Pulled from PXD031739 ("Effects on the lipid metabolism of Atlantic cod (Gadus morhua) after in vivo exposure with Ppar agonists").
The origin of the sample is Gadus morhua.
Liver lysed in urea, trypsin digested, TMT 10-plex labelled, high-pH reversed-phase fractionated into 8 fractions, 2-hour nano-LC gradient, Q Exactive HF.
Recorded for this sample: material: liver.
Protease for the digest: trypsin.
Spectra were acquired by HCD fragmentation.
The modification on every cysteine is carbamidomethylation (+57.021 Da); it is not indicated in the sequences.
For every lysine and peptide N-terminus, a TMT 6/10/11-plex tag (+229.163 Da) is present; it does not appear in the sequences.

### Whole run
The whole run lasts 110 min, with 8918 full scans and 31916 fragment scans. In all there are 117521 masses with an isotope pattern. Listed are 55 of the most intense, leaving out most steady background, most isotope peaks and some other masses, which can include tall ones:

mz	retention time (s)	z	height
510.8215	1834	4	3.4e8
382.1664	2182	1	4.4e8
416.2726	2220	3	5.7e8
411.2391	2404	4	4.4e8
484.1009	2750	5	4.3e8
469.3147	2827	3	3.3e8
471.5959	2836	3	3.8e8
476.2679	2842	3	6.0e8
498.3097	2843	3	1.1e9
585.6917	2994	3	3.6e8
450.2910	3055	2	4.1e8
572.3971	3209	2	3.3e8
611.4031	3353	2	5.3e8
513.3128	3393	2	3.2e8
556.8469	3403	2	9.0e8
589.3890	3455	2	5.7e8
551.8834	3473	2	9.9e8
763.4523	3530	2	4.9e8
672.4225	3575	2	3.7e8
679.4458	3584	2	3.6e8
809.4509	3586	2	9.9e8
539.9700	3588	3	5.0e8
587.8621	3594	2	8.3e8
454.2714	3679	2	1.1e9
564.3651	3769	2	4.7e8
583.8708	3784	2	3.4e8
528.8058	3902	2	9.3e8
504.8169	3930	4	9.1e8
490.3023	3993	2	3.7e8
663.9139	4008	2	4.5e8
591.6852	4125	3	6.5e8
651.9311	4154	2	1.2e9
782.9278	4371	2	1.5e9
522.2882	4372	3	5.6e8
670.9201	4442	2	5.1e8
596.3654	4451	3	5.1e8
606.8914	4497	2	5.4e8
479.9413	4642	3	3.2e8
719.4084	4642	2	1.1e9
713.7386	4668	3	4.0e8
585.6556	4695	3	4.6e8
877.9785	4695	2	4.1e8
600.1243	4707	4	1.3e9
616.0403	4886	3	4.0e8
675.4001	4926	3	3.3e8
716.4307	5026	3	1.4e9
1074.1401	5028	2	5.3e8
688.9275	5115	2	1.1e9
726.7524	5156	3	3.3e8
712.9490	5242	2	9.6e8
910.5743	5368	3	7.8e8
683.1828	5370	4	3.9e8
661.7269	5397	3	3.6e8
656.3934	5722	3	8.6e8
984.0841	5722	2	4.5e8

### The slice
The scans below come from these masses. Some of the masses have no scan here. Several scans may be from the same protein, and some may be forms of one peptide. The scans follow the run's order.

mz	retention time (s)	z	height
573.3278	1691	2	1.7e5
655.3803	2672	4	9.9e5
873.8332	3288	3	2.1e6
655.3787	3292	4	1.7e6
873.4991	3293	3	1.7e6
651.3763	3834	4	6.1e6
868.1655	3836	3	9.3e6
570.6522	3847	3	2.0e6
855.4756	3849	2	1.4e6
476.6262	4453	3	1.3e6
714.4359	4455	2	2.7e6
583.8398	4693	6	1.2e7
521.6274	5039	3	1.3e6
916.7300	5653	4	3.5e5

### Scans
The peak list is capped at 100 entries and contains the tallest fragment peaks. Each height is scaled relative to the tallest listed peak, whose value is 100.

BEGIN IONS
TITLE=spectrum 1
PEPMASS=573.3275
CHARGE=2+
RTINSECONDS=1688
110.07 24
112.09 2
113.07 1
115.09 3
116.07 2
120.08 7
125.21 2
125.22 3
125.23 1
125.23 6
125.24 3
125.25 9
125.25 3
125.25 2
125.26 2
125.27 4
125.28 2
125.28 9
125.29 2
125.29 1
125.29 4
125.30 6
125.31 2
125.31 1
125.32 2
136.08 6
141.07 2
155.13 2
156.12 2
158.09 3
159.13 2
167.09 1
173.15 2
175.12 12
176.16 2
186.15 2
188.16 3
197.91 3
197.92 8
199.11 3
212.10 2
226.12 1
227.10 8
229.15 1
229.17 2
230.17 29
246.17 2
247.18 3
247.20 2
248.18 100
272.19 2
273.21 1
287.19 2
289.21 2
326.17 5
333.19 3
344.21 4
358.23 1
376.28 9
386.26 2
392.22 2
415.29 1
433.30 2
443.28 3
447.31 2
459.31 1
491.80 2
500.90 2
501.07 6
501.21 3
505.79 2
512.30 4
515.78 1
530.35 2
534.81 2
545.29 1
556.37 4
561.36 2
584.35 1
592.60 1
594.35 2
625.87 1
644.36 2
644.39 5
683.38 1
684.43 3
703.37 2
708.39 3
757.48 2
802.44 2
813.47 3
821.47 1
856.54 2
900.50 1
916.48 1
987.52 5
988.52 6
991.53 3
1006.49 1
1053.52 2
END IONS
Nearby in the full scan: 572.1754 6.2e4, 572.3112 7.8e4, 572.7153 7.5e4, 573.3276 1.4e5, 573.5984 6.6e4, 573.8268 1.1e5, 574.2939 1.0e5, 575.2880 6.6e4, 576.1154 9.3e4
Sequence: NVLQESAR (0.90)
Peak assignments:
230.17  intact tag
175.12  y1
344.21  b1
556.37  b3
158.09  y1-NH3
443.28  b2
684.43  b4
333.19  y3
813.47  b5
703.37  y6
802.44  y7
112.09  imm. R-NH3
415.29  a2
900.50  b6

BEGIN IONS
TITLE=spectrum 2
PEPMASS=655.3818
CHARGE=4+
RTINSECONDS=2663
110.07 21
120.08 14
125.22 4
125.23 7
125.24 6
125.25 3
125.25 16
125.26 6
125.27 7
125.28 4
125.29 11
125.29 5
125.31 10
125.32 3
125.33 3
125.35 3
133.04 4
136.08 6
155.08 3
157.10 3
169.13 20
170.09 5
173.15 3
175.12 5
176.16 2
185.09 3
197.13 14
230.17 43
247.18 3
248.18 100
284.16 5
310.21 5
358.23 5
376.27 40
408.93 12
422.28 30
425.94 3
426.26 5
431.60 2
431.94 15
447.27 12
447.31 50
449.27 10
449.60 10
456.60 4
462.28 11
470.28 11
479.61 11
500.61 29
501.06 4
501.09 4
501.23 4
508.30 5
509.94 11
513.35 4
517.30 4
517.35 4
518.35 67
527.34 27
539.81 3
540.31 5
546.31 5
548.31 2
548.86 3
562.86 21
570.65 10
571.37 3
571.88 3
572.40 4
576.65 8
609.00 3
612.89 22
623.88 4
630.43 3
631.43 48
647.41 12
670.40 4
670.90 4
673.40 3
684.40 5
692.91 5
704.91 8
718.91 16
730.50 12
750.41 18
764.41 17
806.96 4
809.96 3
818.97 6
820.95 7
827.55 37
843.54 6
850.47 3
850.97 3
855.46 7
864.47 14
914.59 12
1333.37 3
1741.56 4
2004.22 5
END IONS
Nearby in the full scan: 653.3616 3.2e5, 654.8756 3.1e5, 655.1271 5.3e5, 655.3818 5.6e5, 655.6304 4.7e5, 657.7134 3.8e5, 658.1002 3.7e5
Sequence: QAGKPLAM(ox)CCISPVLAAK (0.90)
Peak assignments:
518.35  y3
447.31  y2
631.43  y4
230.17  intact tag
376.27  y1
827.55  y6
422.28  b4²⁺
527.34  b6²⁺
562.86  b7²⁺
730.50  y5
914.59  y7
843.54  b4
358.23  b1
284.16  internal SPV
310.21  internal PVL
133.04  imm. C(cam)
548.31  y16⁴⁺

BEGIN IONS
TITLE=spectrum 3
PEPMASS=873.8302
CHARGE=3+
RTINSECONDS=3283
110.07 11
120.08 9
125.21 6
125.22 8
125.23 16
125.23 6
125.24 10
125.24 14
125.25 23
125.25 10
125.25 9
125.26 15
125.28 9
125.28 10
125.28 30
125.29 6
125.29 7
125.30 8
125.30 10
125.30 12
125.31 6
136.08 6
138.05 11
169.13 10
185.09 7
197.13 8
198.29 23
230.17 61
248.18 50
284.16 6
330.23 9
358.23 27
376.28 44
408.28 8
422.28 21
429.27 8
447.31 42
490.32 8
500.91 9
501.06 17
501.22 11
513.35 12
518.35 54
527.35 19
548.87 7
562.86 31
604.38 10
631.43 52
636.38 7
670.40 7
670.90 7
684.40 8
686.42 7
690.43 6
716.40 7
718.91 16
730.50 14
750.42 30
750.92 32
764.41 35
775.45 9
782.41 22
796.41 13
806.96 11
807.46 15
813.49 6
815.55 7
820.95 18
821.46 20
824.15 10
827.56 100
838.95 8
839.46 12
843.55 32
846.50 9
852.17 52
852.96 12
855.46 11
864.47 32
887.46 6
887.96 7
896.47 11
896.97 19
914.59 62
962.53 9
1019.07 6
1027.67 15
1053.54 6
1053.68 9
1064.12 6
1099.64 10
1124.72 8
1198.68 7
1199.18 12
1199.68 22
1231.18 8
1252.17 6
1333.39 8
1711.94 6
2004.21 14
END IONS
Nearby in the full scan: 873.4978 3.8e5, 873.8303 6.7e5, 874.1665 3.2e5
Sequence: QAGKPLAM(ox)CCISPVLAAK with an M+1 precursor (0.99)
Peak assignments:
827.56  y6
914.59  y7
230.17  intact tag
518.35  y3
631.43  y4
852.17  parent-CH4SO³⁺
376.28  y1
447.31  y2
843.55  b4
562.86  b7²⁺
358.23  b1
422.28  b4²⁺
527.35  b6²⁺
896.97  b12²⁺ 13C
1027.67  y8
730.50  y5
796.41  b10²⁺
852.96  b11²⁺
896.47  b12²⁺
1053.68  b6
330.23  a1
429.27  b2
1124.72  b7
887.96  b12-NH3²⁺
636.38  b8²⁺
815.55  a4
716.40  b9²⁺
284.16  internal SPV
887.46  b12-H2O²⁺
1711.94  y14-CH4SO

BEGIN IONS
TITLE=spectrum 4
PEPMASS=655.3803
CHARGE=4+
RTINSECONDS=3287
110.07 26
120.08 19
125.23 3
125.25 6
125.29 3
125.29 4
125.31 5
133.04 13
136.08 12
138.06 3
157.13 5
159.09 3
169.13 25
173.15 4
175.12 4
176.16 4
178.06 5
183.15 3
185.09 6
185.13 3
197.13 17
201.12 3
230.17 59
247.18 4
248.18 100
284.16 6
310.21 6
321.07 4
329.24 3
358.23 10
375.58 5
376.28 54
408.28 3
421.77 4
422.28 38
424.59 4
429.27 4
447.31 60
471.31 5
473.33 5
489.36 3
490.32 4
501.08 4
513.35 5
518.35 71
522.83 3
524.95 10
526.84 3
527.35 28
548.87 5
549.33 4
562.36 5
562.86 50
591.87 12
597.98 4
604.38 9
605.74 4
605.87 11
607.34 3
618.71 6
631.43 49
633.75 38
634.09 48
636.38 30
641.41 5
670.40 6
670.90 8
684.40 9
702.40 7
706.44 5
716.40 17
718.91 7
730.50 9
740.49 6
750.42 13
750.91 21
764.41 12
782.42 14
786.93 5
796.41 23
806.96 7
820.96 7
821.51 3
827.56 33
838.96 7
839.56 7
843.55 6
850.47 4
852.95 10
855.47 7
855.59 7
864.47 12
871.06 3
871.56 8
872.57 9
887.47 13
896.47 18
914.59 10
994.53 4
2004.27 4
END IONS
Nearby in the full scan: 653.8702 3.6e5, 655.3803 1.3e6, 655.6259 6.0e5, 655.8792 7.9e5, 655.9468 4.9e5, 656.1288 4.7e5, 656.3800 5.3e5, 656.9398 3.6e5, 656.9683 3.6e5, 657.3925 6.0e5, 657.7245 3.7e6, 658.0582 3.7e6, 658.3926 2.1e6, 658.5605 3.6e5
Same precursor as scan 2, but 10 min later. Recurring here: that scan's b7²⁺, y1, y2, y3, y4, y5, y6 and y7.
Sequence: QAGKPLAM(ox)CCISPVLAAK (0.90)
Peak assignments:
518.35  y3
447.31  y2
230.17  intact tag
376.28  y1
562.86  b7²⁺
631.43  y4
422.28  b4²⁺
827.56  y6
636.38  b8²⁺
527.35  b6²⁺
169.13  internal PV-CO
796.41  b10²⁺
896.47  b12²⁺
716.40  b9²⁺
197.13  internal PV
887.47  b12-H2O²⁺
133.04  imm. C(cam)
914.59  y7
358.23  b1
852.95  b11²⁺
730.50  y5
843.55  b4
284.16  internal SPV
310.21  internal PVL
185.09  internal SP
157.13  internal LA-CO
321.07  internal CC
429.27  b2
994.53  b14²⁺
201.12  internal IS
185.13  internal LA

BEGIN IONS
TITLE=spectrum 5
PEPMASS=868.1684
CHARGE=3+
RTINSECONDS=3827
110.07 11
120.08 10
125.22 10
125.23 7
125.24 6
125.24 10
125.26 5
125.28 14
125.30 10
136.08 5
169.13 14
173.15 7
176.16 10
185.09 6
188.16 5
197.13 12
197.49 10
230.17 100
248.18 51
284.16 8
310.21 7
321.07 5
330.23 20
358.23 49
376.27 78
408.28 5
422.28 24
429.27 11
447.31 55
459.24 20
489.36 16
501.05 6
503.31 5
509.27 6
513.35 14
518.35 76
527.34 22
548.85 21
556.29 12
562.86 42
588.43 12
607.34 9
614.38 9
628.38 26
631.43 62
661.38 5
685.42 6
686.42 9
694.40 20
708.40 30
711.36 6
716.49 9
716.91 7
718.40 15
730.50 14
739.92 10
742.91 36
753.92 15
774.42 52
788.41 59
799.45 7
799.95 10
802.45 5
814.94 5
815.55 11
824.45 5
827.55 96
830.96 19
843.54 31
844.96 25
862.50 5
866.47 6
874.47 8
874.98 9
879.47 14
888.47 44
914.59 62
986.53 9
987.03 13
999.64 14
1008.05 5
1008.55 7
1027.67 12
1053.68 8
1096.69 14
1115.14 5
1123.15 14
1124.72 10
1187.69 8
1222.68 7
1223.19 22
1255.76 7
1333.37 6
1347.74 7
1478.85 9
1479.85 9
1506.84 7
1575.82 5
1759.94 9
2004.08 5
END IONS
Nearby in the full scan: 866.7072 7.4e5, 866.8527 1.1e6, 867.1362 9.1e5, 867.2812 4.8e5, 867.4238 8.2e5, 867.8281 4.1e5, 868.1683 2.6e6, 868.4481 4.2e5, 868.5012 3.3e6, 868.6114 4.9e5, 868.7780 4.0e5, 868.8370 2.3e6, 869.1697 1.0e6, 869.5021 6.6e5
Compared with scan 4, this peptide measures about 16.01 Da lighter. Recurring here: scan 4's b7²⁺, y1, y2, y3, y4, y5, y6 and y7. Moved by the same mass, divided by the ion's charge: scan 4's b8²⁺ to 628.38, b9²⁺ to 708.40, b10²⁺ to 788.41, b11²⁺ to 844.96, b12²⁺ to 888.47.
Sequence: QAGKPLAMCCISPVLAAK (0.99)
Peak assignments:
230.17  intact tag
827.55  y6
376.27  y1
518.35  y3
631.43  y4
914.59  y7
788.41  b10²⁺
447.31  y2
358.23  b1
888.47  b12²⁺
562.86  b7²⁺
843.54  b4
708.40  b9²⁺
628.38  b8²⁺
844.96  b11²⁺
422.28  b4²⁺
527.34  b6²⁺
330.23  a1
879.47  b12-H2O²⁺
169.13  internal PV-CO
730.50  y5
987.03  b14²⁺ 13C
1027.67  y8
197.13  internal PV
815.55  a4
429.27  b2
1124.72  b7
986.53  b14²⁺
1759.94  y14
1053.68  b6
284.16  internal SPV
1347.74  y10
310.21  internal PVL
1255.76  b8
185.09  internal SP
1575.82  b10
321.07  internal CC

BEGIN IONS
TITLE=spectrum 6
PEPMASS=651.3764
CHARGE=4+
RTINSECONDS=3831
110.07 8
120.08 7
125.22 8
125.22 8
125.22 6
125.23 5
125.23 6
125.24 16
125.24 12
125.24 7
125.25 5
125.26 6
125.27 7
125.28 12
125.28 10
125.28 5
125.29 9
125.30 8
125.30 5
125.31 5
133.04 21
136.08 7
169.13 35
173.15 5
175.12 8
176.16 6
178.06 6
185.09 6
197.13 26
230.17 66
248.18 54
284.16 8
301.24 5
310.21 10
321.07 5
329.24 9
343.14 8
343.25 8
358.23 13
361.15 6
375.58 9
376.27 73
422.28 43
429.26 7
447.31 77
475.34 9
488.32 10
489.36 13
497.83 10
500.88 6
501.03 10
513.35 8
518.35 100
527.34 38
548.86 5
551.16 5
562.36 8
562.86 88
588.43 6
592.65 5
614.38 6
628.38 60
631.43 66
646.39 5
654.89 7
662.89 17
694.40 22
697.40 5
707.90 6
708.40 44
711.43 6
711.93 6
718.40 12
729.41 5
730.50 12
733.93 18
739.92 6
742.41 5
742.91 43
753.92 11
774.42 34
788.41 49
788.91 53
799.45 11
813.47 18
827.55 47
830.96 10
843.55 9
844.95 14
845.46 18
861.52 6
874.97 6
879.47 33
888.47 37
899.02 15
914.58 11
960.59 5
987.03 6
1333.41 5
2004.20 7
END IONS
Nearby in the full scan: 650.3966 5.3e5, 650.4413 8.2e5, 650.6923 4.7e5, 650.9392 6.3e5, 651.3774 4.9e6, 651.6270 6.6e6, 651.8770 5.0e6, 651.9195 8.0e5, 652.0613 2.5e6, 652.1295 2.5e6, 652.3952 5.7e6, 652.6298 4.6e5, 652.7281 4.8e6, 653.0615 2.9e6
Same neutral mass as scan 5, at another charge and at about the same time. Recurring here: that scan's b12²⁺, y1, y2, y3, y4, y5, y6 and y7.
Sequence: QAGKPLAMCCISPVLAAK (0.99)
Peak assignments:
518.35  y3
562.86  b7²⁺
447.31  y2
376.27  y1
230.17  intact tag
631.43  y4
628.38  b8²⁺
788.91  b10²⁺ 13C
788.41  b10²⁺
827.55  y6
708.40  b9²⁺
422.28  b4²⁺
527.34  b6²⁺
888.47  b12²⁺
169.13  internal PV-CO
879.47  b12-H2O²⁺
197.13  internal PV
133.04  imm. C(cam)
845.46  b11²⁺ 13C
844.95  b11²⁺
358.23  b1
730.50  y5
914.58  y7
310.21  internal PVL
843.55  b4
343.14  internal CIS-H2O
284.16  internal SPV
429.26  b2
185.09  internal SP
361.15  internal CIS
321.07  internal CC

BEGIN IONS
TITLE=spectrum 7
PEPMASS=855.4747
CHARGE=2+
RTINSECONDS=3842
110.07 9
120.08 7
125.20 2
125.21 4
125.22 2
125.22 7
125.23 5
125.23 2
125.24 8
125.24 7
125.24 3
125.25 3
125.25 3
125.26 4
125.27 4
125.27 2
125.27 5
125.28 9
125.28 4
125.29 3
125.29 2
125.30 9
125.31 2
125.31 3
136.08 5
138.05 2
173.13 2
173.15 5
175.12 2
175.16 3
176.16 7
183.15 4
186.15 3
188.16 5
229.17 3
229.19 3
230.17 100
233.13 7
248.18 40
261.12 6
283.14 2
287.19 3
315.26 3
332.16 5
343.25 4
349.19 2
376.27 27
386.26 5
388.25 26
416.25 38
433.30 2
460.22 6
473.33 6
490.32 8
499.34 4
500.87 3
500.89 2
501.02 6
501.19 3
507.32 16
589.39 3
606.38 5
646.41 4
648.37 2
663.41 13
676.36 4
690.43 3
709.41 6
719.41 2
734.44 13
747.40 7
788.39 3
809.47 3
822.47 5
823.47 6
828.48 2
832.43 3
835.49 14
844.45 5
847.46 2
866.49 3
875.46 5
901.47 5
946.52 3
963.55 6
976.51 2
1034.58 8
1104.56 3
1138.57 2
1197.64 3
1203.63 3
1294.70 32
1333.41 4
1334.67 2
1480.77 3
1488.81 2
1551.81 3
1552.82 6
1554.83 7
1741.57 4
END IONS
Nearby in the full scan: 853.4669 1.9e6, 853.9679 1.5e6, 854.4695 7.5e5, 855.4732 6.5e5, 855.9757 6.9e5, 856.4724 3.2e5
Sequence: WPYAQTAGVMK (0.99)
Peak assignments:
230.17  intact tag
416.25  b1
1294.70  y10
376.27  y1
388.25  a1
507.32  y2
835.49  y6
663.41  y4
734.44  y5
1034.58  y8
747.40  b4
963.55  y7
460.22  internal PYAQ
332.16  internal PYA
875.46  b5
136.08  imm. Y
606.38  y3
676.36  b3
946.52  y7-NH3
1203.63  b9
1104.56  b8
1197.64  y9
976.51  b6
648.37  a3
847.46  a5
719.41  a4
1334.67  b10
Apparently also in the isolation window: GVLFYGPPGCGK, 2+, precursor 855.48. Ions: b2 386.26, y2 433.30, b3 499.34, b4 646.41, b5 809.47, y6 844.45, b6 866.49, y7 901.47

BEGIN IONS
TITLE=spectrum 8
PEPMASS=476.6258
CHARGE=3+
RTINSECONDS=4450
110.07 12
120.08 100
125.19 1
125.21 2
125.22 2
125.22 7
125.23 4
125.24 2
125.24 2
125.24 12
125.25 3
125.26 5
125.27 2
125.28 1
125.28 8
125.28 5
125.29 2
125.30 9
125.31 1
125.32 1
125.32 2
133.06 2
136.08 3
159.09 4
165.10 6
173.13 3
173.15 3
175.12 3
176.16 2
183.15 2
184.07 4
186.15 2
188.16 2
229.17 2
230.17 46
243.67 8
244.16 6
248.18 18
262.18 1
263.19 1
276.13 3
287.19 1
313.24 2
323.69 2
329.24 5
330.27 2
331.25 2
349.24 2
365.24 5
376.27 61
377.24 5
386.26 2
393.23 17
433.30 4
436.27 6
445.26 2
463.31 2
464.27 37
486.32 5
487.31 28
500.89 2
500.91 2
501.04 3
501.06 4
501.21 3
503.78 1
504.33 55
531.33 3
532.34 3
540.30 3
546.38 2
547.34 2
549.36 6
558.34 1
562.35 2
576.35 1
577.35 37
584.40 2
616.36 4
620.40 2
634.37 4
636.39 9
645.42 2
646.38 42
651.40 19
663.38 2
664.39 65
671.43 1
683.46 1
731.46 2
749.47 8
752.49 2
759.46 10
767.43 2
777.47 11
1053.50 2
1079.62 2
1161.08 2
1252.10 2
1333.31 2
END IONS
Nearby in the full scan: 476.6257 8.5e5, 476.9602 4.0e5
Sequence: YALSLFQK (0.99)
Peak assignments:
120.08  imm. F
664.39  b4
376.27  y1
504.33  y2
230.17  intact tag
646.38  b4-H2O
464.27  b2
577.35  b3
487.31  y2-NH3
651.40  y3
393.23  b1
777.47  b5
759.46  b5-H2O
636.39  a4
749.47  a5
244.16  y2-NH3²⁺
549.36  a3
436.27  a2
365.24  a1
486.32  y2-H2O
634.37  y3-NH3
136.08  imm. Y
276.13  internal FQ

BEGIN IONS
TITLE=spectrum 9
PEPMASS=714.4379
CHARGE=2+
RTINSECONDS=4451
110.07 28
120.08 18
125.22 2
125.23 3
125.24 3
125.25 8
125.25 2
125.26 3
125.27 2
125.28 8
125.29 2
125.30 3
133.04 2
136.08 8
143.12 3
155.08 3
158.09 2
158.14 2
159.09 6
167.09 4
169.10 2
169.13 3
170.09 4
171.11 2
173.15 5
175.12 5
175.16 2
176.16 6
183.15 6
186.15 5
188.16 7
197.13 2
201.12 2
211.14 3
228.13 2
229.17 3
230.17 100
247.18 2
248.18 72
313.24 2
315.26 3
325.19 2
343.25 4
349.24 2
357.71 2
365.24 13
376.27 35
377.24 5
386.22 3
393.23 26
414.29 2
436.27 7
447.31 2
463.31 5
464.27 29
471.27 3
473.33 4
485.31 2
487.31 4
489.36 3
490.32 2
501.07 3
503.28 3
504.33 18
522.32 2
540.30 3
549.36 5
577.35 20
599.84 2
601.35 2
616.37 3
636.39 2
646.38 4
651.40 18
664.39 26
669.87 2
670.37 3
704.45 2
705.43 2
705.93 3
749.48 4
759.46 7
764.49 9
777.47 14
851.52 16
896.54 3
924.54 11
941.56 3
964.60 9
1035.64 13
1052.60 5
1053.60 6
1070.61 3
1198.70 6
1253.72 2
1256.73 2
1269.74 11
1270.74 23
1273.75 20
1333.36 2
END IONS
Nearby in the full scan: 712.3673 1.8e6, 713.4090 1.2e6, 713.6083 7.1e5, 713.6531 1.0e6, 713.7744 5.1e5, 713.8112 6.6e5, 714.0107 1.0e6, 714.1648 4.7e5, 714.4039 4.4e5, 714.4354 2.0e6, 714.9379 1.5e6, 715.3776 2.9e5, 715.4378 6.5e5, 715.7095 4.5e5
Same neutral mass as scan 8, at another charge and at about the same time. Shared peaks include scan 8's b1, b2, b3, b4, b5, y1, y2 and y3.
Sequence: YALSLFQK (0.99)
Peak assignments:
230.17  intact tag
376.27  y1
464.27  b2
393.23  b1
664.39  b4
577.35  b3
120.08  imm. F
651.40  y3
504.33  y2
851.52  y5
777.47  b5
365.24  a1
1035.64  y7
924.54  b6
964.60  y6
764.49  y4
136.08  imm. Y
759.46  b5-H2O
436.27  a2
1053.60  b7 13C
1052.60  b7
549.36  a3
646.38  b4-H2O
749.48  a5
487.31  y2-NH3
705.93  parent-NH3²⁺
896.54  a6
201.12  internal LS
636.39  a4
705.43  parent-H2O²⁺

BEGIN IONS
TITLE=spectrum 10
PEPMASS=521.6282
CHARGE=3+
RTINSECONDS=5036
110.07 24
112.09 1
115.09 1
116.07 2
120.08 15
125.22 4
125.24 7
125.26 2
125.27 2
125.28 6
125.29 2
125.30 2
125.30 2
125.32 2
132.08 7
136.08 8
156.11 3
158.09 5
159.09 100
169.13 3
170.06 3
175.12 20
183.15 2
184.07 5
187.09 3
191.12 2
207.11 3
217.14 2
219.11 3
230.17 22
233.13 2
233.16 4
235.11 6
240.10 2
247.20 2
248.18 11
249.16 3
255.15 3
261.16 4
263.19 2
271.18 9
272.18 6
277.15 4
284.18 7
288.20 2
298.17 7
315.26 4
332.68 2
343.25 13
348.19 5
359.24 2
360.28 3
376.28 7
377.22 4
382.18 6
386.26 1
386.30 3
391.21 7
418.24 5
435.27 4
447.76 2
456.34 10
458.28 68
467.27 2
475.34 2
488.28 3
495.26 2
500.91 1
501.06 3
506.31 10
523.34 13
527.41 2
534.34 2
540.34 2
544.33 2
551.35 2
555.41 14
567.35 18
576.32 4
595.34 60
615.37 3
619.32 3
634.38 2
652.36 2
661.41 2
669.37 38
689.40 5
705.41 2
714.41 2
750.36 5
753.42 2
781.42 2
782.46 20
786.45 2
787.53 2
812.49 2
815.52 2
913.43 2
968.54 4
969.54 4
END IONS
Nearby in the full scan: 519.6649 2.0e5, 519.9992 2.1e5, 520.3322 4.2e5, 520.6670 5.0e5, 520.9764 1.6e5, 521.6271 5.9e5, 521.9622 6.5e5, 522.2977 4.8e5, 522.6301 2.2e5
Sequence: LDHWIYAFLR (0.99)
Peak assignments:
159.09  imm. W
458.28  b2
595.34  b3
669.37  y5
110.07  imm. H
230.17  intact tag
782.46  y6
175.12  y1
567.35  a3
120.08  imm. F
343.25  b1
506.31  y4
271.18  y2-NH3
136.08  imm. Y
391.21  b4²⁺
298.17  b3²⁺
235.11  internal YA
382.18  internal YAF
418.24  y3-NH3
158.09  y1-NH3
348.19  internal IYA
315.26  a1
233.16  internal FL-CO
435.27  y3
969.54  y7 13C
277.15  internal IY
968.54  y7
261.16  internal FL
219.11  internal AF
207.11  internal YA-CO
249.16  internal IY-CO
288.20  y2
191.12  internal AF-CO
781.42  b4
447.76  b5²⁺
753.42  a4
495.26  internal IYAF
112.09  imm. R-NH3

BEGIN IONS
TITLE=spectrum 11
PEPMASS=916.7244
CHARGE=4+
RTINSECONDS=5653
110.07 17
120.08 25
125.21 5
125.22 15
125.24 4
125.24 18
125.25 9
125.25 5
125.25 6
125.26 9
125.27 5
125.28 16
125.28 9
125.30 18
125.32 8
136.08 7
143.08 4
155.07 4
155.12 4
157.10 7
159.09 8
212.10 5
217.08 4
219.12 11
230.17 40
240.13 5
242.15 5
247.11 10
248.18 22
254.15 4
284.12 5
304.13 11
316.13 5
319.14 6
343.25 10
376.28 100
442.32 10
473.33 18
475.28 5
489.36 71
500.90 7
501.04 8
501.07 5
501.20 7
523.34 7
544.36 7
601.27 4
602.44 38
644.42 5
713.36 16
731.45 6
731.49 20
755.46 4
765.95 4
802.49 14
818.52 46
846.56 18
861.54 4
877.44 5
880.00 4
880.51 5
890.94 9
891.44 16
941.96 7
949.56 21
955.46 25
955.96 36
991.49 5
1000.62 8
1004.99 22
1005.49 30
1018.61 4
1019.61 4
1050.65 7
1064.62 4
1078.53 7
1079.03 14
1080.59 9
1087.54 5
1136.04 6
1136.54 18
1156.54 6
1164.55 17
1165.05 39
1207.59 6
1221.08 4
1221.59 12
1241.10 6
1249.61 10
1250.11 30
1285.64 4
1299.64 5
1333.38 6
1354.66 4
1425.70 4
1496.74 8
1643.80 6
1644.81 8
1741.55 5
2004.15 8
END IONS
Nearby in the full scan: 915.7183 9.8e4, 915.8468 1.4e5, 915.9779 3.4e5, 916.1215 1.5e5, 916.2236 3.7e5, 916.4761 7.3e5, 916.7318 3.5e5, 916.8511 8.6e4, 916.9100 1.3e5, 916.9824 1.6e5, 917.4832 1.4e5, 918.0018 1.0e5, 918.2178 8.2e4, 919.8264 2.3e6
Sequence: LVTTSAFMCNAAFHEVFDGIGVM(ox)VSELLK with an M+3 precursor (0.90)
Peak assignments:
376.28  y1
489.36  y2
818.52  y5
230.17  intact tag
1165.05  b19²⁺ 13C
602.44  y3
955.96  b15²⁺ 13C
1005.49  b16²⁺ 13C
1250.11  b21²⁺ 13C
120.08  imm. F
955.46  b15²⁺
1004.99  b16²⁺
949.56  b7
731.49  y4
1136.54  b18²⁺ 13C
1164.55  b19²⁺
110.07  imm. H
891.44  b14²⁺ 13C
802.49  b6
1079.03  b17²⁺ 13C
1221.59  b20²⁺ 13C
304.13  internal GVM(ox)
219.12  internal VM(ox)-CO
247.11  internal VM(ox)
343.25  b1
442.32  b2
1249.61  b21²⁺
890.94  b14²⁺
1080.59  b8
1000.62  y7-CH4SO
1644.81  b13 13C
1496.74  b12
1078.53  b17²⁺
157.10  internal GV
1136.04  b18²⁺
1241.10  b21-NH3²⁺
731.45  b5
1643.80  b13
644.42  b4
1064.62  y7
143.08  internal AA
1221.08  b20²⁺
1354.66  b10
217.08  internal SE
1425.70  b11

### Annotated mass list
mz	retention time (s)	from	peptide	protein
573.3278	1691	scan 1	NVLQESAR	ABCB7
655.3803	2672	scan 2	QAGKPLAM(ox)CCISPVLAAK	ABCB7
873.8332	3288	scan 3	QAGKPLAM(ox)CCISPVLAAK with an M+1 precursor	ABCB7
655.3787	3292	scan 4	QAGKPLAM(ox)CCISPVLAAK	ABCB7
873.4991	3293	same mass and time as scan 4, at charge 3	QAGKPLAM(ox)CCISPVLAAK	ABCB7
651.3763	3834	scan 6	QAGKPLAMCCISPVLAAK	ABCB7
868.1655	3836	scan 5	QAGKPLAMCCISPVLAAK	ABCB7
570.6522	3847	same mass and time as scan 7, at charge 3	WPYAQTAGVMK	ABCB7
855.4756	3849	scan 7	WPYAQTAGVMK	ABCB7
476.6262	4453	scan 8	YALSLFQK	Phosphoinositide phospholipase C (A0A8C5CYU2)
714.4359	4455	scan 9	YALSLFQK	Phosphoinositide phospholipase C (A0A8C5CYU2)
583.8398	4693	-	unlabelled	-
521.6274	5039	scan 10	LDHWIYAFLR	Phosphoinositide phospholipase C (A0A8C5CYU2)
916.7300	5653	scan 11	LVTTSAFMCNAAFHEVFDGIGVM(ox)VSELLK with an M+3 precursor	ABCB7

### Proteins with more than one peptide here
- Scans 1, 2, 3, 4, 5, 6, 7 and 11: 4 peptides of ATP binding cassette subfamily B member 7 (ABCB7, A0A8C5F598). These scans cover residues 63-70, 127-144, 162-172 and 194-222 of its 224 residues.
- Scans 8, 9 and 10: 2 peptides of Phosphoinositide phospholipase C (LOC115531145, A0A8C5CYU2). These scans cover residues 187-196 and 226-233 of its 819 residues.